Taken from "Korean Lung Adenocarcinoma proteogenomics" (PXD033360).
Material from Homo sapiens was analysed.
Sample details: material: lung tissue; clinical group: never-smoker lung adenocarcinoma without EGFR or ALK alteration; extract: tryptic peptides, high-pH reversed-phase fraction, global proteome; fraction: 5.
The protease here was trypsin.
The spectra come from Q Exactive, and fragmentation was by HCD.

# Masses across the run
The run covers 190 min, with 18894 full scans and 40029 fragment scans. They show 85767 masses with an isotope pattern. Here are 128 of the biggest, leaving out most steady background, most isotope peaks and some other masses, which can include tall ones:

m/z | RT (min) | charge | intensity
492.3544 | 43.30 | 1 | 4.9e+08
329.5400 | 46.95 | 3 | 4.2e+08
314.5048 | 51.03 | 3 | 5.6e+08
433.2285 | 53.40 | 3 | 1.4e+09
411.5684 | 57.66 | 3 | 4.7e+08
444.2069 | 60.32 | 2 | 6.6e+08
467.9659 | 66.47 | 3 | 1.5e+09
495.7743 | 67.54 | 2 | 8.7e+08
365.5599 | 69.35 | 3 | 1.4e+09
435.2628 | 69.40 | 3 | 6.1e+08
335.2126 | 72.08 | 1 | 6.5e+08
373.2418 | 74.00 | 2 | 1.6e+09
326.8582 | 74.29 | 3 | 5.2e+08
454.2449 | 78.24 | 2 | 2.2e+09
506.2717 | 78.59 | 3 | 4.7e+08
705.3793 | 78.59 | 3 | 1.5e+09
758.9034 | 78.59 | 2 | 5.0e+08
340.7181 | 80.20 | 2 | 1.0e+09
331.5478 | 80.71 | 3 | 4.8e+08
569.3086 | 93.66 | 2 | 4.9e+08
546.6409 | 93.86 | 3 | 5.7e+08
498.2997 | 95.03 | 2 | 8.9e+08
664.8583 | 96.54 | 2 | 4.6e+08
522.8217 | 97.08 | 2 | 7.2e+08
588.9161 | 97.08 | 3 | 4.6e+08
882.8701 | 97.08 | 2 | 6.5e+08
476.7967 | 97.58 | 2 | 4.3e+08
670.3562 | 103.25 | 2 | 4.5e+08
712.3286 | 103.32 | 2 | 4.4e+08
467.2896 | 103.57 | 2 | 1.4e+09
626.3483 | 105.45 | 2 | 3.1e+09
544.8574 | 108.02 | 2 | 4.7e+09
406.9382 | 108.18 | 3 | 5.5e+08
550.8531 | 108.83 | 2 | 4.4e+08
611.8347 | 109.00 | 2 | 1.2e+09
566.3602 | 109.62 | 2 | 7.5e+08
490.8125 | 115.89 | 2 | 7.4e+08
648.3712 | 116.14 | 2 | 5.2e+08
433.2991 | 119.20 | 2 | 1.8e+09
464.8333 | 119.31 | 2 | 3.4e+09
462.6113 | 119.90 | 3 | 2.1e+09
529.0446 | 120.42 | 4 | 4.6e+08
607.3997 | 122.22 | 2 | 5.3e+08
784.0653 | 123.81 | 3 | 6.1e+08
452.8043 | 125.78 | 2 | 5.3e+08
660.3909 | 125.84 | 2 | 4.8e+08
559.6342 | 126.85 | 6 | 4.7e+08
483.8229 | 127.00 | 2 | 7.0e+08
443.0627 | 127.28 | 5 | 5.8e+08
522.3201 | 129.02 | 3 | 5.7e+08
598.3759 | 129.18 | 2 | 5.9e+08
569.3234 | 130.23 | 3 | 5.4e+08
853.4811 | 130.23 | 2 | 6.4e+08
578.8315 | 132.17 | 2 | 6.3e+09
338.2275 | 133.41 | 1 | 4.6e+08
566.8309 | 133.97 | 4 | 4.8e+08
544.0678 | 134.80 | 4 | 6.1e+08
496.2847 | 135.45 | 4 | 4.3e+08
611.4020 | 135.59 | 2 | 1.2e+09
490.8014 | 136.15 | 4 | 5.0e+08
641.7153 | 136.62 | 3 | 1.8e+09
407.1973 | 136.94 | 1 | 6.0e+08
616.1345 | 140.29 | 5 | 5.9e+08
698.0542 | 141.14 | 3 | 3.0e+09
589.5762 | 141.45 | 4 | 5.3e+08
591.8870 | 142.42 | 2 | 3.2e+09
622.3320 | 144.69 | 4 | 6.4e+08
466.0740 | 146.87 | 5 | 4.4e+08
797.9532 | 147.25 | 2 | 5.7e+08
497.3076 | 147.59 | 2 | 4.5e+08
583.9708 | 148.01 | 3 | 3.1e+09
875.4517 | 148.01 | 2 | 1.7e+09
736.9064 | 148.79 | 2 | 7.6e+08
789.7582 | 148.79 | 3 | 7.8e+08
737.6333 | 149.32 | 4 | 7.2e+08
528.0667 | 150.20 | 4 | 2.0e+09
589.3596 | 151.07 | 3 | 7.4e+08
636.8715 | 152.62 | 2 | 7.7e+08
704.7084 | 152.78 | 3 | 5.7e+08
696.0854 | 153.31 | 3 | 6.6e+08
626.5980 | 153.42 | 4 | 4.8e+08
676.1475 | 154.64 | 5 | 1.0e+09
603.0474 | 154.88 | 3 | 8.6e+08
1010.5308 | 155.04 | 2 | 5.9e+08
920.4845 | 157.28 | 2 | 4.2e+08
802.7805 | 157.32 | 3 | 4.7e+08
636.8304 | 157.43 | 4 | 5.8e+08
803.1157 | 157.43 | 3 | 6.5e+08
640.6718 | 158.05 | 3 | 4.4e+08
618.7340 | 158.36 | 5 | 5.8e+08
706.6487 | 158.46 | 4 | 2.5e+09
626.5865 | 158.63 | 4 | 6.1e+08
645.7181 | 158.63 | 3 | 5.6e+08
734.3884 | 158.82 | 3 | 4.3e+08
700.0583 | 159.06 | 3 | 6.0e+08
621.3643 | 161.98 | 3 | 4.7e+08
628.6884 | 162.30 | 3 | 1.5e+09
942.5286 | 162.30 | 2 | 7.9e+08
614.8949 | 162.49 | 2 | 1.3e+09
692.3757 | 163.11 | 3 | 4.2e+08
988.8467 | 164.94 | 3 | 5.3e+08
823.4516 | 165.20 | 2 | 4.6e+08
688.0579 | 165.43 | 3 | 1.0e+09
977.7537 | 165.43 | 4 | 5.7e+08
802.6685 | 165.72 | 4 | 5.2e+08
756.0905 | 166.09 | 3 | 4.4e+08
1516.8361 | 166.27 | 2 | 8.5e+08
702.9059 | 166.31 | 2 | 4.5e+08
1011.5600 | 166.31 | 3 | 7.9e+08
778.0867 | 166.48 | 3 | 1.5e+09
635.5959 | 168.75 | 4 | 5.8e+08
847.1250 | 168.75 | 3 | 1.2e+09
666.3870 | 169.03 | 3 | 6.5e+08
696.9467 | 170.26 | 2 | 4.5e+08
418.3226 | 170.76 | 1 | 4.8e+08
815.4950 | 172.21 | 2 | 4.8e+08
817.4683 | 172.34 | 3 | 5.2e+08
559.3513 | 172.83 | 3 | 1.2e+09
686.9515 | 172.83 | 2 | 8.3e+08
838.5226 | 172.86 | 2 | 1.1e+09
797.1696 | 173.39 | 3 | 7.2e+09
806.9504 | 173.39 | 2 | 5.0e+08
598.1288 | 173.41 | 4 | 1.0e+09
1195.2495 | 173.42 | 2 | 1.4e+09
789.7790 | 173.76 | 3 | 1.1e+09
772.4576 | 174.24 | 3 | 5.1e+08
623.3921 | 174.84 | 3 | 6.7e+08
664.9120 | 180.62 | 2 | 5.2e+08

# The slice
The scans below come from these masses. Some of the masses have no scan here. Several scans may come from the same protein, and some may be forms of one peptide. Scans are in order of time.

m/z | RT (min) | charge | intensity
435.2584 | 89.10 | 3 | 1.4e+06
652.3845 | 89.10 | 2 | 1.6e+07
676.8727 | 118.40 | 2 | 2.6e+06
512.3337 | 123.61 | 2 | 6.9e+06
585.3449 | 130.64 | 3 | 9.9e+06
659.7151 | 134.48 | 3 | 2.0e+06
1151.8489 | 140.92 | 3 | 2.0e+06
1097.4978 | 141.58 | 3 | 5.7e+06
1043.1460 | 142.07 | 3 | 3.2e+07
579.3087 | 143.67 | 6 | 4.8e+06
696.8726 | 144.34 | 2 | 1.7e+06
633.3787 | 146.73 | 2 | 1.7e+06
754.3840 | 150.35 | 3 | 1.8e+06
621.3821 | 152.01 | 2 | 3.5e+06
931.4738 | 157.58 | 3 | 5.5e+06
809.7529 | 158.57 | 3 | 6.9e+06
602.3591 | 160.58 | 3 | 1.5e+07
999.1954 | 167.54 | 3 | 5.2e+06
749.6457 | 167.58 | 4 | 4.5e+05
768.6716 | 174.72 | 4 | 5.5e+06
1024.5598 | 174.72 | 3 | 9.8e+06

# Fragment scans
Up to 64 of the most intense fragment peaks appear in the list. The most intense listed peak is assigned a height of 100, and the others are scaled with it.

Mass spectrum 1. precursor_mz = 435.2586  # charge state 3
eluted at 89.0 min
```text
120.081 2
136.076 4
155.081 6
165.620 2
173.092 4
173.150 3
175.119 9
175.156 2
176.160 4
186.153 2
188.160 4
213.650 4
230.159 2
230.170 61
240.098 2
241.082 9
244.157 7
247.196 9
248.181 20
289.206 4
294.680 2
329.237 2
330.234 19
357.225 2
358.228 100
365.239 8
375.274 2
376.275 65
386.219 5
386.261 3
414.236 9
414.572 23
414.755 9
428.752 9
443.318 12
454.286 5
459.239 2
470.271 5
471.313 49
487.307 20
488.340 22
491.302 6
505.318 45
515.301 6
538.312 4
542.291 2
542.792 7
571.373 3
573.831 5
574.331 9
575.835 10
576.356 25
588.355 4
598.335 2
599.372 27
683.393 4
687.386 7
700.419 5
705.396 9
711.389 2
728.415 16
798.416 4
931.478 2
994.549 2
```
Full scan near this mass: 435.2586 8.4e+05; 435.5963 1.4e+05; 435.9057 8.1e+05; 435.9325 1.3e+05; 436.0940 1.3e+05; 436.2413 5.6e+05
Likeliest peptide: (tmt)-QLQEAEK(tmt) (0.99)
Source protein: Laminin subunit gamma-1 (LAMC1, P11047)
Fragment assignments:
```text
120.081 2 "none"
136.076 4 "none"
155.081 6 "none"
165.620 2 "none"
173.092 4 "none"
173.150 3 "none"
175.119 9 "none"
175.156 2 "none"
176.160 4 "none"
186.153 2 "none"
188.160 4 "none"
213.650 4 "none"
230.159 2 "none"
230.170 61 "cleaved tag"
240.098 2 "none"
241.082 9 "none"
244.157 7 "y2-H2O++"
247.196 9 "none"
248.181 20 "none"
289.206 4 "none"
294.680 2 "none"
329.237 2 "none"
330.234 19 "a1+"
357.225 2 "none"
358.228 100 "b1+"
365.239 8 "none"
375.274 2 "none"
376.275 65 "y1+"
386.219 5 "none"
386.261 3 "none"
414.236 9 "none"
414.572 23 "none"
414.755 9 "none"
428.752 9 "none"
443.318 12 "a2+"
454.286 5 "b2-NH3+"
459.239 2 "none"
470.271 5 "none"
471.313 49 "b2+"
487.307 20 "y2-H2O+"
488.340 22 "none"
491.302 6 "none"
505.318 45 "y2+"
515.301 6 "none"
538.312 4 "none"
542.291 2 "none"
542.792 7 "none"
571.373 3 "a3+"
573.831 5 "none"
574.331 9 "none"
575.835 10 "none"
576.356 25 "y3+"
588.355 4 "none"
598.335 2 "none"
599.372 27 "b3+"
683.393 4 "none"
687.386 7 "y4-H2O+"
700.419 5 "a4+"
705.396 9 "y4+"
711.389 2 "b4-NH3+"
728.415 16 "b4+"
798.416 4 "none"
931.478 2 "none"
994.549 2 "none"
```

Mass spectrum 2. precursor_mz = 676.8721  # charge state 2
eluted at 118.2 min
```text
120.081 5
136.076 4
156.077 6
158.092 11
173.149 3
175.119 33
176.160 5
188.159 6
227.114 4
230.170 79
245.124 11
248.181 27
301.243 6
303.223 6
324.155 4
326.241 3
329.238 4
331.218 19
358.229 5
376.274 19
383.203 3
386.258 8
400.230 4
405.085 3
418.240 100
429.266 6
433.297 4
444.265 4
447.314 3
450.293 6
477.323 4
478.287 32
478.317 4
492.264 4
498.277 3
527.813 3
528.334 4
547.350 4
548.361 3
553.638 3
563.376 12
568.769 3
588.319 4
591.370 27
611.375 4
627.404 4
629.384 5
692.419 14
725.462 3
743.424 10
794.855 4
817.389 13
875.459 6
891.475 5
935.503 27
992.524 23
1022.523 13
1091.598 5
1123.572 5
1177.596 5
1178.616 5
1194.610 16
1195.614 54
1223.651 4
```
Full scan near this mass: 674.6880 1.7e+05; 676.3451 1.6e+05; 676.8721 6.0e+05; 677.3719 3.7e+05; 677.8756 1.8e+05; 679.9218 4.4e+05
Likeliest peptide: (tmt)-TFLTQDGVSR (0.99)
Source protein: Beta-1,4-mannosyl-glycoprotein 4-beta-N-acetylglucosaminyltransferase (MGAT3, Q09327)
Fragment assignments:
```text
120.081 5 "Imm-F"
136.076 4 "none"
156.077 6 "none"
158.092 11 "y1-NH3+"
173.149 3 "none"
175.119 33 "y1+"
176.160 5 "none"
188.159 6 "none"
227.114 4 "none"
230.170 79 "cleaved tag"
245.124 11 "y2-NH3+"
248.181 27 "none"
301.243 6 "none"
303.223 6 "a1+"
324.155 4 "none"
326.241 3 "none"
329.238 4 "none"
331.218 19 "b1+"
358.229 5 "none"
376.274 19 "none"
383.203 3 "none"
386.258 8 "none"
400.230 4 "y4-H2O+"
405.085 3 "none"
418.240 100 "y4+"
429.266 6 "none"
433.297 4 "none"
444.265 4 "none"
447.314 3 "none"
450.293 6 "a2+"
477.323 4 "none"
478.287 32 "b2+"
478.317 4 "none"
492.264 4 "none"
498.277 3 "none"
527.813 3 "none"
528.334 4 "none"
547.350 4 "none"
548.361 3 "none"
553.638 3 "none"
563.376 12 "a3+"
568.769 3 "none"
588.319 4 "none"
591.370 27 "b3+"
611.375 4 "none"
627.404 4 "none"
629.384 5 "none"
692.419 14 "b4+"
725.462 3 "none"
743.424 10 "none"
794.855 4 "none"
817.389 13 "none"
875.459 6 "y8+"
891.475 5 "none"
935.503 27 "b6+"
992.524 23 "b7+"
1022.523 13 "y9+"
1091.598 5 "b8+"
1123.572 5 "none"
1177.596 5 "none"
1178.616 5 "b9+"
1194.610 16 "none"
1195.614 54 "none"
1223.651 4 "none"
```

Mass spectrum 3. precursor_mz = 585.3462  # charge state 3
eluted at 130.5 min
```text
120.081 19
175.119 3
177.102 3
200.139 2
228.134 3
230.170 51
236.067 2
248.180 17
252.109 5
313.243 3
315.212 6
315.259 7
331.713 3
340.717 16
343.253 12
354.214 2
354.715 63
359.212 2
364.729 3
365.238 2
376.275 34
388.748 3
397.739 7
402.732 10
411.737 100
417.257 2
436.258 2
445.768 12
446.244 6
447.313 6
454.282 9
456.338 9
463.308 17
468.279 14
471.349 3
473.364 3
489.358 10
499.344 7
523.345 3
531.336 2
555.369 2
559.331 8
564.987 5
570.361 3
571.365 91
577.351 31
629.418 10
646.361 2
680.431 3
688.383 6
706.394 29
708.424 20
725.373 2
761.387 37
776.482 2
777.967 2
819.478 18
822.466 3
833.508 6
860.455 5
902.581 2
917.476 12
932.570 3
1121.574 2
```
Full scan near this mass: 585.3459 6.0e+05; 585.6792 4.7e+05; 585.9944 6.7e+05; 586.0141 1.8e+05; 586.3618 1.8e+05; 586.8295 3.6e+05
Likeliest peptide: (tmt)-ILDHNLLENSK(tmt) (0.99)
Source protein: Lumican (LUM, P51884)
Fragment assignments:
```text
120.081 19 "none"
175.119 3 "none"
177.102 3 "none"
200.139 2 "internal NL-CO"
228.134 3 "internal NL"
230.170 51 "cleaved tag"
236.067 2 "none"
248.180 17 "none"
252.109 5 "internal HN"
313.243 3 "none"
315.212 6 "none"
315.259 7 "a1+"
331.713 3 "none"
340.717 16 "none"
343.253 12 "b1+"
354.214 2 "none"
354.715 63 "b4++"
359.212 2 "none"
364.729 3 "none"
365.238 2 "none"
376.275 34 "y1+"
388.748 3 "none"
397.739 7 "none"
402.732 10 "b5-H2O++"
411.737 100 "b5++"
417.257 2 "none"
436.258 2 "none"
445.768 12 "none"
446.244 6 "none"
447.313 6 "none"
454.282 9 "none"
456.338 9 "b2+"
463.308 17 "y2+"
468.279 14 "b6++"
471.349 3 "none"
473.364 3 "none"
489.358 10 "none"
499.344 7 "none"
523.345 3 "none"
531.336 2 "none"
555.369 2 "none"
559.331 8 "none"
564.987 5 "none"
570.361 3 "none"
571.365 91 "b3+"
577.351 31 "y3+"
629.418 10 "none"
646.361 2 "b9++"
680.431 3 "a4+"
688.383 6 "y4-H2O+"
706.394 29 "y4+"
708.424 20 "b4+"
725.373 2 "none"
761.387 37 "none"
776.482 2 "none"
777.967 2 "none"
819.478 18 "y5+"
822.466 3 "b5+"
833.508 6 "none"
860.455 5 "none"
902.581 2 "none"
917.476 12 "none"
932.570 3 "none"
1121.574 2 "none"
```

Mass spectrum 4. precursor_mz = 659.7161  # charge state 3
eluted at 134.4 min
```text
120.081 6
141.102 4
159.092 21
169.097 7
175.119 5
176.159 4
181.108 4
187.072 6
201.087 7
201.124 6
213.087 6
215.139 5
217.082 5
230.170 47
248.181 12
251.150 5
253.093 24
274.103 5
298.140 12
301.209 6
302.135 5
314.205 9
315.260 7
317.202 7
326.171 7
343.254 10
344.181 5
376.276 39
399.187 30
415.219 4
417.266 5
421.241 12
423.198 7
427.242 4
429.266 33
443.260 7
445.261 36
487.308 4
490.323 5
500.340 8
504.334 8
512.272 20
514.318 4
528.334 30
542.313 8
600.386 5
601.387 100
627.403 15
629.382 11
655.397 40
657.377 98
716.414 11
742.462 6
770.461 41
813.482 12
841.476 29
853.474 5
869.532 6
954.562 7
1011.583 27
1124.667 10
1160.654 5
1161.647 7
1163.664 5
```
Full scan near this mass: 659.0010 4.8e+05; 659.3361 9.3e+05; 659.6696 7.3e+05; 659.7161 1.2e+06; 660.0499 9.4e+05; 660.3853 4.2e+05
Likeliest peptide: (tmt)-SQPIWIGLHDPQK(tmt) (0.99)
Source protein: Regenerating islet-derived protein 4 (REG4, Q9BYZ8)
Fragment assignments:
```text
120.081 6 "none"
141.102 4 "none"
159.092 21 "Imm-W"
169.097 7 "none"
175.119 5 "none"
176.159 4 "none"
181.108 4 "none"
187.072 6 "none"
201.087 7 "none"
201.124 6 "none"
213.087 6 "none"
215.139 5 "none"
217.082 5 "none"
230.170 47 "cleaved tag"
248.181 12 "none"
251.150 5 "none"
253.093 24 "none"
274.103 5 "none"
298.140 12 "none"
301.209 6 "none"
302.135 5 "none"
314.205 9 "none"
315.260 7 "none"
317.202 7 "b1+"
326.171 7 "none"
343.254 10 "none"
344.181 5 "none"
376.276 39 "y1+"
399.187 30 "none"
415.219 4 "none"
417.266 5 "a2+"
421.241 12 "none"
423.198 7 "internal GLHD"
427.242 4 "y5++"
429.266 33 "none"
443.260 7 "none"
445.261 36 "b2+"
487.308 4 "y2-NH3+"
490.323 5 "none"
500.340 8 "none"
504.334 8 "y2+"
512.272 20 "none"
514.318 4 "a3+"
528.334 30 "none"
542.313 8 "b3+"
600.386 5 "none"
601.387 100 "y3+"
627.403 15 "a4+"
629.382 11 "none"
655.397 40 "b4+"
657.377 98 "none"
716.414 11 "y4+"
742.462 6 "none"
770.461 41 "none"
813.482 12 "a5+"
841.476 29 "b5+"
853.474 5 "y5+"
869.532 6 "none"
954.562 7 "b6+"
1011.583 27 "b7+"
1124.667 10 "b8+"
1160.654 5 "none"
1161.647 7 "none"
1163.664 5 "none"
```

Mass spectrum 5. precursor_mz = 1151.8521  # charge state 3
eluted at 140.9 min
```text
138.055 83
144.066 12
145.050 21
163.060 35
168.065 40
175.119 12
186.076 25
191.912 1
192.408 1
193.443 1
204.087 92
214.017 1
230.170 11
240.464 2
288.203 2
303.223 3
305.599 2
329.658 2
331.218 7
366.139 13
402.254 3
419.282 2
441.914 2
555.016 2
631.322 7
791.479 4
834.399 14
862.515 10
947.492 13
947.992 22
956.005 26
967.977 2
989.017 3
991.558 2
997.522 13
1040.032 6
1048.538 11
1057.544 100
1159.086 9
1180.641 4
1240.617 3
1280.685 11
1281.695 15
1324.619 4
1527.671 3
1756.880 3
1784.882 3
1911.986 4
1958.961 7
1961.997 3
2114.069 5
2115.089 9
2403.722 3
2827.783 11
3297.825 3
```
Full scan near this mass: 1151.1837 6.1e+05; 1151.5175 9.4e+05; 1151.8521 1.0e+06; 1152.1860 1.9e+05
Likeliest peptide: (tmt)-TAN(HexNAc2Hex7)DTSTEAYNLLLR isolated at M+2 (0.90)
Source protein: Laminin subunit gamma-1 (LAMC1, P11047)
Fragment assignments:
```text
138.055 83 "HexNAc fragment"
144.066 12 "HexNAc fragment"
145.050 21 "none"
163.060 35 "none"
168.065 40 "HexNAc-2H2O"
175.119 12 "y1+"
186.076 25 "HexNAc-H2O"
191.912 1 "none"
192.408 1 "none"
193.443 1 "none"
204.087 92 "HexNAc"
214.017 1 "none"
230.170 11 "cleaved tag"
240.464 2 "none"
288.203 2 "y2+"
303.223 3 "a1+"
305.599 2 "none"
329.658 2 "none"
331.218 7 "b1+"
366.139 13 "HexHexNAc"
402.254 3 "b2+"
419.282 2 "none"
441.914 2 "none"
555.016 2 "none"
631.322 7 "b4+"
791.479 4 "y6+"
834.399 14 "none"
862.515 10 "y7+"
947.492 13 "none"
947.992 22 "none"
956.005 26 "Y0++"
967.977 2 "none"
989.017 3 "none"
991.558 2 "y8+"
997.522 13 "none"
1040.032 6 "none"
1048.538 11 "none"
1057.544 100 "Y1++"
1159.086 9 "Y2++"
1180.641 4 "none"
1240.617 3 "none"
1280.685 11 "y11+"
1281.695 15 "y11+ iso1"
1324.619 4 "none"
1527.671 3 "none"
1756.880 3 "none"
1784.882 3 "none"
1911.986 4 "none"
1958.961 7 "none"
1961.997 3 "none"
2114.069 5 "Y1+"
2115.089 9 "Y1+ iso1"
2403.722 3 "none"
2827.783 11 "none"
3297.825 3 "none"
```

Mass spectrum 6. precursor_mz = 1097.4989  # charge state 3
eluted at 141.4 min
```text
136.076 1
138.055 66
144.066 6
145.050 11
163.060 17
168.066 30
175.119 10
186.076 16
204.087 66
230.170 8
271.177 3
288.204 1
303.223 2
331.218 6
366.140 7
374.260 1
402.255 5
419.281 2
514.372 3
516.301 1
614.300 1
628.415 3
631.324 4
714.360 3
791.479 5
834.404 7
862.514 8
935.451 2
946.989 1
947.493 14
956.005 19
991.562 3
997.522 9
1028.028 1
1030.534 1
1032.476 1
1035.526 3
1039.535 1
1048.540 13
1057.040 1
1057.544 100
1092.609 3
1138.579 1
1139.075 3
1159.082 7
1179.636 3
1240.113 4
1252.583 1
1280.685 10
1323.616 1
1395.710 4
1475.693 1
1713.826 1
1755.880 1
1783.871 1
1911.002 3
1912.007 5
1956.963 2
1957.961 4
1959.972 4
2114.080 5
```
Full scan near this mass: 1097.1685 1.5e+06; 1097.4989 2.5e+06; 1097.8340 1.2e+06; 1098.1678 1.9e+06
Likeliest peptide: (tmt)-TAN(HexNAc2Hex6)DTSTEAYNLLLR isolated at M+1 (0.90)
Source protein: Laminin subunit gamma-1 (LAMC1, P11047)
Fragment assignments:
```text
136.076 1 "Imm-Y"
138.055 66 "HexNAc fragment"
144.066 6 "HexNAc fragment"
145.050 11 "none"
163.060 17 "none"
168.066 30 "HexNAc-2H2O"
175.119 10 "y1+"
186.076 16 "HexNAc-H2O"
204.087 66 "HexNAc"
230.170 8 "cleaved tag"
271.177 3 "y2-NH3+"
288.204 1 "y2+"
303.223 2 "a1+"
331.218 6 "b1+"
366.140 7 "HexHexNAc"
374.260 1 "a2+"
402.255 5 "b2+"
419.281 2 "none"
514.372 3 "y4+"
516.301 1 "b3+"
614.300 1 "b4-NH3+"
628.415 3 "y5+"
631.324 4 "b4+"
714.360 3 "b5-H2O+"
791.479 5 "y6+"
834.404 7 "none"
862.514 8 "y7+"
935.451 2 "none"
946.989 1 "none"
947.493 14 "none"
956.005 19 "Y0++"
991.562 3 "y8+"
997.522 9 "none"
1028.028 1 "none"
1030.534 1 "none"
1032.476 1 "b8-NH3+"
1035.526 3 "none"
1039.535 1 "none"
1048.540 13 "none"
1057.040 1 "none"
1057.544 100 "Y1++"
1092.609 3 "y9+"
1138.579 1 "none"
1139.075 3 "none"
1159.082 7 "Y2++"
1179.636 3 "y10+"
1240.113 4 "Y3++"
1252.583 1 "none"
1280.685 10 "y11+"
1323.616 1 "none"
1395.710 4 "y12+"
1475.693 1 "none"
1713.826 1 "none"
1755.880 1 "none"
1783.871 1 "none"
1911.002 3 "Y0+"
1912.007 5 "Y0+ iso1"
1956.963 2 "none"
1957.961 4 "none"
1959.972 4 "none"
2114.080 5 "Y1+"
```

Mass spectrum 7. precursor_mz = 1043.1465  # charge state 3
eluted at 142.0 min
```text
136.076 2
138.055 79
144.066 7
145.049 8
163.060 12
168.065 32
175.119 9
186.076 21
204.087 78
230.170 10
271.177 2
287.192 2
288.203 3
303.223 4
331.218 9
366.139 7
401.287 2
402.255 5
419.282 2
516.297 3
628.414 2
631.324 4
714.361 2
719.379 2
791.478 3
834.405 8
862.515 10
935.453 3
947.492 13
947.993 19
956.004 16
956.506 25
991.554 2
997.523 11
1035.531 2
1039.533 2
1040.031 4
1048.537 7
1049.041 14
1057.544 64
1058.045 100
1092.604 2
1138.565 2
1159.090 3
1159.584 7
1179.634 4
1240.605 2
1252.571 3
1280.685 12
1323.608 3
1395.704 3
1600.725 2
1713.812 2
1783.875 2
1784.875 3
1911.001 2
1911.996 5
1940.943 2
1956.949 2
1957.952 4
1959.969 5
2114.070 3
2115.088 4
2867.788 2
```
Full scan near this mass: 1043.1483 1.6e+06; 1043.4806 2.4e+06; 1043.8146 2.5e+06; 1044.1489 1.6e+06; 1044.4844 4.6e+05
Likeliest peptide: (tmt)-TAN(HexNAc2Hex5)DTSTEAYNLLLR (0.90)
Source protein: Laminin subunit gamma-1 (LAMC1, P11047)
Fragment assignments:
```text
136.076 2 "Imm-Y"
138.055 79 "HexNAc fragment"
144.066 7 "HexNAc fragment"
145.049 8 "none"
163.060 12 "none"
168.065 32 "HexNAc-2H2O"
175.119 9 "y1+"
186.076 21 "HexNAc-H2O"
204.087 78 "HexNAc"
230.170 10 "cleaved tag"
271.177 2 "y2-NH3+"
287.192 2 "none"
288.203 3 "y2+"
303.223 4 "a1+"
331.218 9 "b1+"
366.139 7 "HexHexNAc"
401.287 2 "y3+"
402.255 5 "b2+"
419.282 2 "none"
516.297 3 "b3+"
628.414 2 "y5+"
631.324 4 "b4+"
714.361 2 "b5-H2O+"
719.379 2 "none"
791.478 3 "y6+"
834.405 8 "none"
862.515 10 "y7+"
935.453 3 "none"
947.492 13 "none"
947.993 19 "none"
956.004 16 "Y0++"
956.506 25 "Y0++ iso1"
991.554 2 "y8+"
997.523 11 "none"
1035.531 2 "none"
1039.533 2 "none"
1040.031 4 "none"
1048.537 7 "none"
1049.041 14 "none"
1057.544 64 "Y1++"
1058.045 100 "Y1++ iso1"
1092.604 2 "y9+"
1138.565 2 "none"
1159.090 3 "Y2++"
1159.584 7 "Y2++ iso1"
1179.634 4 "y10+"
1240.605 2 "none"
1252.571 3 "none"
1280.685 12 "y11+"
1323.608 3 "none"
1395.704 3 "y12+"
1600.725 2 "none"
1713.812 2 "none"
1783.875 2 "none"
1784.875 3 "none"
1911.001 2 "Y0+"
1911.996 5 "Y0+ iso1"
1940.943 2 "none"
1956.949 2 "none"
1957.952 4 "none"
1959.969 5 "none"
2114.070 3 "Y1+"
2115.088 4 "Y1+ iso1"
2867.788 2 "none"
```

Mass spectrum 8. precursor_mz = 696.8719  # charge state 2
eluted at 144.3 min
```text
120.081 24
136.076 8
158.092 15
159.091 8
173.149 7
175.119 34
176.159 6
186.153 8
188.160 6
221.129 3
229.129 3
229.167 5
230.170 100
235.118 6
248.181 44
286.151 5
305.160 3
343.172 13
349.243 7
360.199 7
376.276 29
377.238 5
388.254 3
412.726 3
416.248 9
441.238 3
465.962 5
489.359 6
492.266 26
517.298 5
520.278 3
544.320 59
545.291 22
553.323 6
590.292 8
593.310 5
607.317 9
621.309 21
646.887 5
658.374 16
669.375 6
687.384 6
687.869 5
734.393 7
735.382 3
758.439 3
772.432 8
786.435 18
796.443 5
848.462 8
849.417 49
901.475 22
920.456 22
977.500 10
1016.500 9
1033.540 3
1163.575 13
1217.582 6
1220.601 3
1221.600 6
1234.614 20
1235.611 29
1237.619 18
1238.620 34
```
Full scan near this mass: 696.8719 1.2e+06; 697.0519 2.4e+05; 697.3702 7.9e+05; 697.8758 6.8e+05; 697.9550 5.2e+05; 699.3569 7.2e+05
Likeliest peptide: (tmt)-FDEIDAIGGAR (0.99)
Source protein: 26S proteasome regulatory subunit 7 (PSMC2, P35998)
Fragment assignments:
```text
120.081 24 "Imm-F"
136.076 8 "none"
158.092 15 "y1-NH3+"
159.091 8 "none"
173.149 7 "none"
175.119 34 "y1+"
176.159 6 "none"
186.153 8 "none"
188.160 6 "none"
221.129 3 "none"
229.129 3 "y2-NH3+"
229.167 5 "none"
230.170 100 "cleaved tag"
235.118 6 "none"
248.181 44 "none"
286.151 5 "y3-NH3+"
305.160 3 "none"
343.172 13 "y4-NH3+"
349.243 7 "a1+"
360.199 7 "y4+"
376.276 29 "none"
377.238 5 "b1+"
388.254 3 "none"
412.726 3 "none"
416.248 9 "none"
441.238 3 "none"
465.962 5 "none"
489.359 6 "none"
492.266 26 "b2+"
517.298 5 "none"
520.278 3 "none"
544.320 59 "y6+"
545.291 22 "none"
553.323 6 "none"
590.292 8 "none"
593.310 5 "a3+"
607.317 9 "none"
621.309 21 "b3+"
646.887 5 "none"
658.374 16 "none"
669.375 6 "none"
687.384 6 "none"
687.869 5 "p-H2O++"
734.393 7 "b4+"
735.382 3 "none"
758.439 3 "none"
772.432 8 "y8+"
786.435 18 "none"
796.443 5 "none"
848.462 8 "none"
849.417 49 "b5+"
901.475 22 "y9+"
920.456 22 "b6+"
977.500 10 "none"
1016.500 9 "y10+"
1033.540 3 "b7+"
1163.575 13 "none"
1217.582 6 "none"
1220.601 3 "none"
1221.600 6 "none"
1234.614 20 "none"
1235.611 29 "none"
1237.619 18 "none"
1238.620 34 "none"
```

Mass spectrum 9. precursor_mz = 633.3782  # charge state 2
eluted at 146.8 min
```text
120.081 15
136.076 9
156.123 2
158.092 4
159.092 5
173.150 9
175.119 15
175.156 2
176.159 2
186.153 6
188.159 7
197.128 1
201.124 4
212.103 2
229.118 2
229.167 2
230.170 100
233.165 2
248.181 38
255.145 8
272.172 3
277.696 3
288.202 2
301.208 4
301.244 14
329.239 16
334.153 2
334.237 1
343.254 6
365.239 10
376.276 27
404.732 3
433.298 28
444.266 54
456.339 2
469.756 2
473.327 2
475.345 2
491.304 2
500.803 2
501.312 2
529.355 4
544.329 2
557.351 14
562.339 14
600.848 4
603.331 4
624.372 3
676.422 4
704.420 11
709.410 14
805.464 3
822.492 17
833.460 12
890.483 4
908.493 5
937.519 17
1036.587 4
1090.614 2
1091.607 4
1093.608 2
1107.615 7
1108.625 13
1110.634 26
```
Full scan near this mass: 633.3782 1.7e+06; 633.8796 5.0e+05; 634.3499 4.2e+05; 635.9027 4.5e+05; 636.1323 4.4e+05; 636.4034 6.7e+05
Likeliest peptide: (tmt)-VDLFEGK(tmt) (0.99)
Source protein: Transgelin (TAGLN, Q01995)
Fragment assignments:
```text
120.081 15 "Imm-F"
136.076 9 "none"
156.123 2 "none"
158.092 4 "none"
159.092 5 "none"
173.150 9 "none"
175.119 15 "none"
175.156 2 "none"
176.159 2 "none"
186.153 6 "none"
188.159 7 "none"
197.128 1 "none"
201.124 4 "internal DL-CO"
212.103 2 "none"
229.118 2 "internal DL"
229.167 2 "none"
230.170 100 "cleaved tag"
233.165 2 "none"
248.181 38 "none"
255.145 8 "none"
272.172 3 "none"
277.696 3 "none"
288.202 2 "none"
301.208 4 "none"
301.244 14 "a1+"
329.239 16 "b1+"
334.153 2 "none"
334.237 1 "none"
343.254 6 "none"
365.239 10 "none"
376.276 27 "y1+"
404.732 3 "none"
433.298 28 "y2+"
444.266 54 "b2+"
456.339 2 "none"
469.756 2 "none"
473.327 2 "none"
475.345 2 "none"
491.304 2 "none"
500.803 2 "none"
501.312 2 "none"
529.355 4 "a3+"
544.329 2 "y3-H2O+"
557.351 14 "b3+"
562.339 14 "y3+"
600.848 4 "none"
603.331 4 "none"
624.372 3 "p-H2O++"
676.422 4 "a4+"
704.420 11 "b4+"
709.410 14 "y4+"
805.464 3 "y5-NH3+"
822.492 17 "y5+"
833.460 12 "b5+"
890.483 4 "b6+"
908.493 5 "none"
937.519 17 "y6+"
1036.587 4 "none"
1090.614 2 "none"
1091.607 4 "none"
1093.608 2 "none"
1107.615 7 "none"
1108.625 13 "none"
1110.634 26 "none"
```

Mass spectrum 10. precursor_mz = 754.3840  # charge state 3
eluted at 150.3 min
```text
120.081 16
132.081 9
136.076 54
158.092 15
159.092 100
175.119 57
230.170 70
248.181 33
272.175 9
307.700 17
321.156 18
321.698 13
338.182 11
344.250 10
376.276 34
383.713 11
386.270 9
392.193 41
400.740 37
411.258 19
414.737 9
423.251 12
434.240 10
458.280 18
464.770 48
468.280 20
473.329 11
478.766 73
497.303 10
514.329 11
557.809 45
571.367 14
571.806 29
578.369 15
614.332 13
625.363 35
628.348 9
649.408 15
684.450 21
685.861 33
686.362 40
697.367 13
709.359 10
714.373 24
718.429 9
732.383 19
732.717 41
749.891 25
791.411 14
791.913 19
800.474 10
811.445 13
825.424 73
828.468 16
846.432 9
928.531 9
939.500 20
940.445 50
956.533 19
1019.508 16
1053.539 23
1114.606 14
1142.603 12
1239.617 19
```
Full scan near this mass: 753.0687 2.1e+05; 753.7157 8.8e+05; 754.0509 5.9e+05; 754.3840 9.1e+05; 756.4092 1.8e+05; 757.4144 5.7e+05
Likeliest peptide: (tmt)-RQQWQWIDGAM(ox)YLYR isolated at M+2 (0.99)
Source protein: Regenerating islet-derived protein 4 (REG4, Q9BYZ8)
Fragment assignments:
```text
120.081 16 "none"
132.081 9 "none"
136.076 54 "Imm-Y"
158.092 15 "y1-NH3+"
159.092 100 "Imm-W"
175.119 57 "y1+"
230.170 70 "cleaved tag"
248.181 33 "none"
272.175 9 "none"
307.700 17 "none"
321.156 18 "y2-NH3+"
321.698 13 "b3++"
338.182 11 "y2+"
344.250 10 "none"
376.276 34 "none"
383.713 11 "none"
386.270 9 "b1+"
392.193 41 "none"
400.740 37 "none"
411.258 19 "none"
414.737 9 "b4++"
423.251 12 "none"
434.240 10 "y3-NH3+"
458.280 18 "none"
464.770 48 "none"
468.280 20 "none"
473.329 11 "none"
478.766 73 "b5++"
497.303 10 "b2-NH3+"
514.329 11 "b2+"
557.809 45 "none"
571.367 14 "none"
571.806 29 "b6++"
578.369 15 "none"
614.332 13 "y4+"
625.363 35 "b3-NH3+"
628.348 9 "b7++"
649.408 15 "none"
684.450 21 "none"
685.861 33 "b8++"
686.362 40 "b8++ iso1"
697.367 13 "y5-CH4SO+"
709.359 10 "none"
714.373 24 "b9++"
718.429 9 "none"
732.383 19 "p-CH4SO+++"
732.717 41 "p-CH4SO+++ iso1"
749.891 25 "b10++"
791.411 14 "none"
791.913 19 "none"
800.474 10 "a4+"
811.445 13 "b4-NH3+"
825.424 73 "y7-CH4SO+"
828.468 16 "b4+"
846.432 9 "none"
928.531 9 "a5+"
939.500 20 "b5-NH3+"
940.445 50 "y8-CH4SO+"
956.533 19 "b5+"
1019.508 16 "none"
1053.539 23 "y9-CH4SO+"
1114.606 14 "a6+"
1142.603 12 "b6+"
1239.617 19 "y10-CH4SO+"
```

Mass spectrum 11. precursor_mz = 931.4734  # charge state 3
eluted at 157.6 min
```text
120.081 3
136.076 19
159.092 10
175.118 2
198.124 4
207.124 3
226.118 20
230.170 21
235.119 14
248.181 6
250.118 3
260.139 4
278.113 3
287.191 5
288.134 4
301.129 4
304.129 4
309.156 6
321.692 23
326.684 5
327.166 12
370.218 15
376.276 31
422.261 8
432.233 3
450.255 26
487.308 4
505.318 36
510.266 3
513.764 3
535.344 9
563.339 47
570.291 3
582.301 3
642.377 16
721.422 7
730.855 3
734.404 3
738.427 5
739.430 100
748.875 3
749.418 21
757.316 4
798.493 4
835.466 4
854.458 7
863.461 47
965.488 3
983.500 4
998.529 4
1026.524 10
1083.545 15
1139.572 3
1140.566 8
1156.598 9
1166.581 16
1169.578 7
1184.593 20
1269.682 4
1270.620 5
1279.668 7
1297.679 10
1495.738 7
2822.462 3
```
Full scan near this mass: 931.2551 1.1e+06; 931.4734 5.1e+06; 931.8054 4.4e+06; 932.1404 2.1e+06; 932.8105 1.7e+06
Likeliest peptide: (tmt)-GYIWNYGTLPQTWEDPHEK(tmt) (0.99)
Source protein: Inorganic pyrophosphatase 2, mitochondrial (PPA2, Q9H2U2)
Fragment assignments:
```text
120.081 3 "none"
136.076 19 "Imm-Y"
159.092 10 "Imm-W"
175.118 2 "none"
198.124 4 "internal PQ-CO"
207.124 3 "internal PH-CO"
226.118 20 "internal PQ"
230.170 21 "cleaved tag"
235.119 14 "internal PH"
248.181 6 "none"
250.118 3 "internal NY-CO"
260.139 4 "internal TW-CO"
278.113 3 "internal NY"
287.191 5 "b1+"
288.134 4 "internal TW"
301.129 4 "internal WN"
304.129 4 "none"
309.156 6 "internal PQT-H2O"
321.692 23 "y3++"
326.684 5 "none"
327.166 12 "internal PQT"
370.218 15 "y4++"
376.276 31 "y1+"
422.261 8 "a2+"
432.233 3 "none"
450.255 26 "b2+"
487.308 4 "y2-H2O+"
505.318 36 "y2+"
510.266 3 "none"
513.764 3 "none"
535.344 9 "a3+"
563.339 47 "b3+"
570.291 3 "none"
582.301 3 "none"
642.377 16 "y3+"
721.422 7 "y4-H2O+"
730.855 3 "none"
734.404 3 "none"
738.427 5 "none"
739.430 100 "y4+"
748.875 3 "none"
749.418 21 "b4+"
757.316 4 "internal PQTWED"
798.493 4 "none"
835.466 4 "a5+"
854.458 7 "y5+"
863.461 47 "b5+"
965.488 3 "y14++"
983.500 4 "y6+"
998.529 4 "a6+"
1026.524 10 "b6+"
1083.545 15 "b7+"
1139.572 3 "none"
1140.566 8 "none"
1156.598 9 "a8+"
1166.581 16 "b8-H2O+"
1169.578 7 "y7+"
1184.593 20 "b8+"
1269.682 4 "a9+"
1270.620 5 "y8+"
1279.668 7 "b9-H2O+"
1297.679 10 "b9+"
1495.738 7 "y10+"
2822.462 3 "none"
```

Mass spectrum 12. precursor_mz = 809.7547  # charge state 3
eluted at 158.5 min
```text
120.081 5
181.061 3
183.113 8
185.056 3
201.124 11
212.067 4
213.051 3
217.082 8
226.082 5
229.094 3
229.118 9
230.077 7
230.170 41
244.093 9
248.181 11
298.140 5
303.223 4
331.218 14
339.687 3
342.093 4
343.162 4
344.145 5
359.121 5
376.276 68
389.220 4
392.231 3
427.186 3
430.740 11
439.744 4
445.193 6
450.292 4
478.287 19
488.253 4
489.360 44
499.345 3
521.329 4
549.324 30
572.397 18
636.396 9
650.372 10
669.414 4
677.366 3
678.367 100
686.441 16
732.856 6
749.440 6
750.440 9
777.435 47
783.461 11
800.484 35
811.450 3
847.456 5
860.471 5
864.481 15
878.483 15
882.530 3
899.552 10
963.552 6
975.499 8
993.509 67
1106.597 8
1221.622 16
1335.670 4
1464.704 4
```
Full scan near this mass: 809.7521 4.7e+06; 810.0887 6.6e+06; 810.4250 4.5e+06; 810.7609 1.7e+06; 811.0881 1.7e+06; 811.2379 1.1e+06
Likeliest peptide: (tmt)-TFAEVTDLDNEVNNM(ox)LK(tmt) (0.99)
Source protein: Laminin subunit gamma-1 (LAMC1, P11047)
Fragment assignments:
```text
120.081 5 "Imm-F"
181.061 3 "none"
183.113 8 "internal VT-H2O"
185.056 3 "none"
201.124 11 "internal VT"
212.067 4 "none"
213.051 3 "none"
217.082 8 "internal TD"
226.082 5 "internal NE-H2O"
229.094 3 "internal NN"
229.118 9 "internal EV"
230.077 7 "internal DN"
230.170 41 "cleaved tag"
244.093 9 "internal NE"
248.181 11 "none"
298.140 5 "none"
303.223 4 "a1+"
331.218 14 "b1+"
339.687 3 "none"
342.093 4 "none"
343.162 4 "internal LDN"
344.145 5 "internal DLD"
359.121 5 "internal DNE"
376.276 68 "y1+"
389.220 4 "none"
392.231 3 "none"
427.186 3 "none"
430.740 11 "none"
439.744 4 "none"
445.193 6 "internal EVTD"
450.292 4 "a2+"
478.287 19 "b2+"
488.253 4 "none"
489.360 44 "y2+"
499.345 3 "none"
521.329 4 "a3+"
549.324 30 "b3+"
572.397 18 "y3-CH4SO+"
636.396 9 "y3+"
650.372 10 "a4+"
669.414 4 "none"
677.366 3 "none"
678.367 100 "b4+"
686.441 16 "y4-CH4SO+"
732.856 6 "none"
749.440 6 "a5+"
750.440 9 "y4+"
777.435 47 "b5+"
783.461 11 "none"
800.484 35 "y5-CH4SO+"
811.450 3 "none"
847.456 5 "y5-NH3+"
860.471 5 "b6-H2O+"
864.481 15 "y5+"
878.483 15 "b6+"
882.530 3 "none"
899.552 10 "y6-CH4SO+"
963.552 6 "y6+"
975.499 8 "none"
993.509 67 "b7+"
1106.597 8 "b8+"
1221.622 16 "b9+"
1335.670 4 "b10+"
1464.704 4 "b11+"
```

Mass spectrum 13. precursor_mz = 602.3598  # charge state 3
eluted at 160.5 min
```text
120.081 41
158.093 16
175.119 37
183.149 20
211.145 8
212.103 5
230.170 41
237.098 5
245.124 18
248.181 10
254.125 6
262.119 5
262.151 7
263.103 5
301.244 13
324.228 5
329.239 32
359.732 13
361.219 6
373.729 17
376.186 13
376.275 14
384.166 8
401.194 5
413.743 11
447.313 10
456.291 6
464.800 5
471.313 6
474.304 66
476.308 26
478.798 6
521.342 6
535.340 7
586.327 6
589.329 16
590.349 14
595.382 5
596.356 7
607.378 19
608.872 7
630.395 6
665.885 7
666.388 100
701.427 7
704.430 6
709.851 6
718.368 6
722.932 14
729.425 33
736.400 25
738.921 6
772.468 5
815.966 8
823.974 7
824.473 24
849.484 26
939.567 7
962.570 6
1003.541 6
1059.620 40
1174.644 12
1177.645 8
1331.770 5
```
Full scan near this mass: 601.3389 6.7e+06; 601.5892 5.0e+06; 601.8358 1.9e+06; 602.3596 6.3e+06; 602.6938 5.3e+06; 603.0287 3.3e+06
Likeliest peptide: (tmt)-VFNRPILFDIVSR (0.99)
Source protein: Transient receptor potential cation channel subfamily V member 4 (TRPV4, Q9HBA0)
Fragment assignments:
```text
120.081 41 "Imm-F"
158.093 16 "y1-NH3+"
175.119 37 "y1+"
183.149 20 "internal PI-CO"
211.145 8 "internal PI"
212.103 5 "none"
230.170 41 "cleaved tag"
237.098 5 "none"
245.124 18 "y2-NH3+"
248.181 10 "none"
254.125 6 "none"
262.119 5 "internal FN"
262.151 7 "y2+"
263.103 5 "internal FD"
301.244 13 "a1+"
324.228 5 "internal PIL"
329.239 32 "b1+"
359.732 13 "none"
361.219 6 "y3+"
373.729 17 "b4++"
376.186 13 "internal LFD"
376.275 14 "none"
384.166 8 "none"
401.194 5 "none"
413.743 11 "b5-NH3++"
447.313 10 "none"
456.291 6 "y4-H2O+"
464.800 5 "none"
471.313 6 "none"
474.304 66 "y4+"
476.308 26 "b2+"
478.798 6 "b6++"
521.342 6 "none"
535.340 7 "b7++"
586.327 6 "internal PILFD"
589.329 16 "y5+"
590.349 14 "b3+"
595.382 5 "none"
596.356 7 "p-H2O+++"
607.378 19 "none"
608.872 7 "b8++"
630.395 6 "none"
665.885 7 "none"
666.388 100 "b9++"
701.427 7 "none"
704.430 6 "none"
709.851 6 "none"
718.368 6 "none"
722.932 14 "b10++"
729.425 33 "b4-NH3+"
736.400 25 "y6+"
738.921 6 "y12++"
772.468 5 "b11++"
815.966 8 "none"
823.974 7 "none"
824.473 24 "none"
849.484 26 "y7+"
939.567 7 "b6-NH3+"
962.570 6 "y8+"
1003.541 6 "none"
1059.620 40 "y9+"
1174.644 12 "none"
1177.645 8 "none"
1331.770 5 "b9+"
```

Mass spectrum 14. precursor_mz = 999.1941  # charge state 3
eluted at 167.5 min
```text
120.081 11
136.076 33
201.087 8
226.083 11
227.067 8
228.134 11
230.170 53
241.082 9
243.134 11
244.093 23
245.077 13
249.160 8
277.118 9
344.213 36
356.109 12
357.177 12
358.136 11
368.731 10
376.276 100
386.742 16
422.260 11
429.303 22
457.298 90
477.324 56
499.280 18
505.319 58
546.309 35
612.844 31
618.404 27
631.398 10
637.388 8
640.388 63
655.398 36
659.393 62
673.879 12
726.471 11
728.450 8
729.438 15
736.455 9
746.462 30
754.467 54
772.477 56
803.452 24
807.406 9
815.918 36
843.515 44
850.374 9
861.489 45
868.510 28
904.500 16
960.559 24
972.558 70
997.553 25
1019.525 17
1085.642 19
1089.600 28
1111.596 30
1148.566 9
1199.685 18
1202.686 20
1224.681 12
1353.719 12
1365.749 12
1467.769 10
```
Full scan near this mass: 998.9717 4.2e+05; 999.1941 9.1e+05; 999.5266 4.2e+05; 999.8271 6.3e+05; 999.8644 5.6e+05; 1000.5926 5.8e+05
Likeliest peptide: (tmt)-NIPTVNENLENYYLEVN(deam)QLEK(tmt) (0.99)
Source protein: Lumican (LUM, P51884)
Fragment assignments:
```text
120.081 11 "none"
136.076 33 "Imm-Y"
201.087 8 "none"
226.083 11 "internal NE-H2O"
227.067 8 "none"
228.134 11 "internal NL"
230.170 53 "cleaved tag"
241.082 9 "none"
243.134 11 "internal LE"
244.093 23 "internal NE"
245.077 13 "none"
249.160 8 "none"
277.118 9 "none"
344.213 36 "b1+"
356.109 12 "none"
357.177 12 "internal ENL"
358.136 11 "internal NEN"
368.731 10 "none"
376.276 100 "y1+"
386.742 16 "none"
422.260 11 "none"
429.303 22 "a2+"
457.298 90 "b2+"
477.324 56 "none"
499.280 18 "none"
505.319 58 "y2+"
546.309 35 "none"
612.844 31 "none"
618.404 27 "y3+"
631.398 10 "none"
637.388 8 "b4-H2O+"
640.388 63 "none"
655.398 36 "b4+"
659.393 62 "none"
673.879 12 "none"
726.471 11 "a5+"
728.450 8 "y4-H2O+"
729.438 15 "y4-NH3+"
736.455 9 "b5-H2O+"
746.462 30 "y4+"
754.467 54 "b5+"
772.477 56 "none"
803.452 24 "none"
807.406 9 "none"
815.918 36 "none"
843.515 44 "none"
850.374 9 "none"
861.489 45 "y5+"
868.510 28 "b6+"
904.500 16 "none"
960.559 24 "y6+"
972.558 70 "none"
997.553 25 "b7+"
1019.525 17 "none"
1085.642 19 "none"
1089.600 28 "y7+"
1111.596 30 "b8+"
1148.566 9 "none"
1199.685 18 "none"
1202.686 20 "y8+"
1224.681 12 "b9+"
1353.719 12 "b10+"
1365.749 12 "y9+"
1467.769 10 "b11+"
```

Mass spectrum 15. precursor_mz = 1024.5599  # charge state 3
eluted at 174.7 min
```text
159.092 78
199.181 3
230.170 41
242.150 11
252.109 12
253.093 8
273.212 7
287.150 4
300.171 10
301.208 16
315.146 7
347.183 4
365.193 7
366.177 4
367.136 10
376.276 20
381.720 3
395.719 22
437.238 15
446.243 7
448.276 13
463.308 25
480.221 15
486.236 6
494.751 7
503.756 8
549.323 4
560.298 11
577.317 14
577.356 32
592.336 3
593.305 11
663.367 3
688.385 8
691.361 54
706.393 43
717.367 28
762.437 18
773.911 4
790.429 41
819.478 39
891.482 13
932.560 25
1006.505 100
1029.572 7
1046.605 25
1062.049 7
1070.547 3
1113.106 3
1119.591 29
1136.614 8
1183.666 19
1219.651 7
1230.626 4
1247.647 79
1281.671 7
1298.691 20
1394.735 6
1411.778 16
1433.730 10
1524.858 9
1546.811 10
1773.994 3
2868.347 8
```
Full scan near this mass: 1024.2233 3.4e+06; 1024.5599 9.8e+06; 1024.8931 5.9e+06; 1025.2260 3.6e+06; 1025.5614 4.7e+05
Likeliest peptide: (tmt)-AFENVTDLQWLILDHNLLENSK(tmt) isolated at M+1 (0.99)
Source protein: Lumican (LUM, P51884)
Fragment assignments:
```text
159.092 78 "Imm-W"
199.181 3 "none"
230.170 41 "cleaved tag"
242.150 11 "internal LQ"
252.109 12 "internal HN"
253.093 8 "internal DH"
273.212 7 "a1+"
287.150 4 "internal QW-CO"
300.171 10 "internal WL"
301.208 16 "b1+"
315.146 7 "internal QW"
347.183 4 "none"
365.193 7 "internal HNL"
366.177 4 "internal LDH"
367.136 10 "internal DHN"
376.276 20 "y1+"
381.720 3 "none"
395.719 22 "none"
437.238 15 "none"
446.243 7 "none"
448.276 13 "b2+"
463.308 25 "y2+"
480.221 15 "internal LDHN"
486.236 6 "none"
494.751 7 "none"
503.756 8 "none"
549.323 4 "a3+"
560.298 11 "none"
577.317 14 "b3+"
577.356 32 "y3+"
592.336 3 "y8++"
593.305 11 "none"
663.367 3 "a4+"
688.385 8 "y4-H2O+"
691.361 54 "b4+"
706.393 43 "y4+"
717.367 28 "none"
762.437 18 "a5+"
773.911 4 "none"
790.429 41 "b5+"
819.478 39 "y5+"
891.482 13 "b6+"
932.560 25 "y6+"
1006.505 100 "b7+"
1029.572 7 "y7-NH3+"
1046.605 25 "y7+"
1062.049 7 "none"
1070.547 3 "none"
1113.106 3 "none"
1119.591 29 "b8+"
1136.614 8 "none"
1183.666 19 "y8+"
1219.651 7 "a9+"
1230.626 4 "b9-NH3+"
1247.647 79 "b9+"
1281.671 7 "y9-NH3+"
1298.691 20 "y9+"
1394.735 6 "none"
1411.778 16 "y10+"
1433.730 10 "b10+"
1524.858 9 "y11+"
1546.811 10 "b11+"
1773.994 3 "none"
2868.347 8 "none"
```

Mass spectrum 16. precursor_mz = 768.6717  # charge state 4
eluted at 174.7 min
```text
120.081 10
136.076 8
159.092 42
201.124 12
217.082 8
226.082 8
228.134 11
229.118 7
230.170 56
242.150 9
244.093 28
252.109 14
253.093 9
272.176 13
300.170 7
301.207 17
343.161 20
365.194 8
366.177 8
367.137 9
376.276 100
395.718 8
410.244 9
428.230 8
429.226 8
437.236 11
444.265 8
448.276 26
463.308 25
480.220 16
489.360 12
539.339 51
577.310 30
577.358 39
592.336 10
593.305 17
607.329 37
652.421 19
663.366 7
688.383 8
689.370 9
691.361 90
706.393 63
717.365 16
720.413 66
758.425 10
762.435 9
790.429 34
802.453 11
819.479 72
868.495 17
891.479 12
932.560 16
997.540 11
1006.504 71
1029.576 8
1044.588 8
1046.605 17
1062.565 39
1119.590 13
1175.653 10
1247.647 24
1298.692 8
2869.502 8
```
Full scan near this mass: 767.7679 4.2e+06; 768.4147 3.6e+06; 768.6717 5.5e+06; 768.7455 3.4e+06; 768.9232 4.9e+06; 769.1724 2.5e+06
Likeliest peptide: (tmt)-AFENVTDLQWLILDHNLLENSK(tmt) isolated at M+1 (0.99)
Source protein: Lumican (LUM, P51884)
Fragment assignments:
```text
120.081 10 "Imm-F"
136.076 8 "none"
159.092 42 "Imm-W"
201.124 12 "internal VT"
217.082 8 "internal TD"
226.082 8 "internal EN-H2O"
228.134 11 "internal NL"
229.118 7 "internal DL"
230.170 56 "cleaved tag"
242.150 9 "internal LQ"
244.093 28 "internal EN"
252.109 14 "internal HN"
253.093 9 "internal DH"
272.176 13 "internal WL-CO"
300.170 7 "internal WL"
301.207 17 "b1+"
343.161 20 "internal ENV"
365.194 8 "internal HNL"
366.177 8 "internal LDH"
367.137 9 "internal DHN"
376.276 100 "y1+"
395.718 8 "none"
410.244 9 "y5++"
428.230 8 "internal LQW"
429.226 8 "none"
437.236 11 "none"
444.265 8 "none"
448.276 26 "b2+"
463.308 25 "y2+"
480.220 16 "internal LDHN"
489.360 12 "none"
539.339 51 "none"
577.310 30 "none"
577.358 39 "none"
592.336 10 "y8++"
593.305 17 "none"
607.329 37 "none"
652.421 19 "none"
663.366 7 "a4+"
688.383 8 "y4-H2O+"
689.370 9 "y4-NH3+"
691.361 90 "b4+"
706.393 63 "y4+"
717.365 16 "none"
720.413 66 "none"
758.425 10 "none"
762.435 9 "a5+"
790.429 34 "b5+"
802.453 11 "y5-NH3+"
819.479 72 "y5+"
868.495 17 "none"
891.479 12 "b6+"
932.560 16 "y6+"
997.540 11 "none"
1006.504 71 "b7+"
1029.576 8 "y7-NH3+"
1044.588 8 "none"
1046.605 17 "y7+"
1062.565 39 "none"
1119.590 13 "b8+"
1175.653 10 "none"
1247.647 24 "b9+"
1298.692 8 "y9+"
2869.502 8 "none"
```

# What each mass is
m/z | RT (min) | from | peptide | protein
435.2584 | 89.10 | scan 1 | (tmt)-QLQEAEK(tmt) | LAMC1
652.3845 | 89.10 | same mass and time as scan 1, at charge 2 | (tmt)-QLQEAEK(tmt) | LAMC1
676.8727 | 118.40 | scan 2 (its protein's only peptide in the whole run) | (tmt)-TFLTQDGVSR | MGAT3 (rests on one peptide)
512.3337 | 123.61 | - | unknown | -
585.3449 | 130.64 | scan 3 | (tmt)-ILDHNLLENSK(tmt) | LUM
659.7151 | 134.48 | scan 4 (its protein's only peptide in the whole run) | (tmt)-SQPIWIGLHDPQK(tmt) | REG4 (rests on one peptide)
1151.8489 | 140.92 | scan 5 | (tmt)-TAN(HexNAc2Hex7)DTSTEAYNLLLR isolated at M+2 | LAMC1
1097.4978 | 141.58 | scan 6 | (tmt)-TAN(HexNAc2Hex6)DTSTEAYNLLLR isolated at M+1 | LAMC1
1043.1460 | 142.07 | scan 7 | (tmt)-TAN(HexNAc2Hex5)DTSTEAYNLLLR | LAMC1
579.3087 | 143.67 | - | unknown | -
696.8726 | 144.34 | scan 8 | (tmt)-FDEIDAIGGAR | PSMC2
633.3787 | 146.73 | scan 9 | (tmt)-VDLFEGK(tmt) | TAGLN
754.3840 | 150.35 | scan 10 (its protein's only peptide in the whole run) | (tmt)-RQQWQWIDGAM(ox)YLYR isolated at M+2 | REG4 (rests on one peptide)
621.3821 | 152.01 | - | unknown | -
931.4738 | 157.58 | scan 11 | (tmt)-GYIWNYGTLPQTWEDPHEK(tmt) | PPA2
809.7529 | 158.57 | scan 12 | (tmt)-TFAEVTDLDNEVNNM(ox)LK(tmt) | LAMC1
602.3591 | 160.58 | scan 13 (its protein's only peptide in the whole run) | (tmt)-VFNRPILFDIVSR | TRPV4 (rests on one peptide)
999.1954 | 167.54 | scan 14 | (tmt)-NIPTVNENLENYYLEVN(deam)QLEK(tmt) | LUM
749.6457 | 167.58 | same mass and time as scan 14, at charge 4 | (tmt)-NIPTVNENLENYYLEVN(deam)QLEK(tmt) | LUM
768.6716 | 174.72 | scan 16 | (tmt)-AFENVTDLQWLILDHNLLENSK(tmt) isolated at M+1 | LUM
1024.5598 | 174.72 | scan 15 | (tmt)-AFENVTDLQWLILDHNLLENSK(tmt) isolated at M+1 | LUM

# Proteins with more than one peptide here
- Scans 1, 5, 6, 7 and 12: 3 peptides of Laminin subunit gamma-1 (LAMC1, P11047). These scans cover residues 1203-1217 and 1450-1473 of its 1609 residues.
- Scans 3, 14, 15 and 16: 3 peptides of Lumican (LUM, P51884). These scans cover residues 85-106 and 268-288 of its 338 residues.
- Scans 4 and 10: 2 peptides of Regenerating islet-derived protein 4 (REG4, Q9BYZ8). These scans cover residues 89-116 of its 158 residues.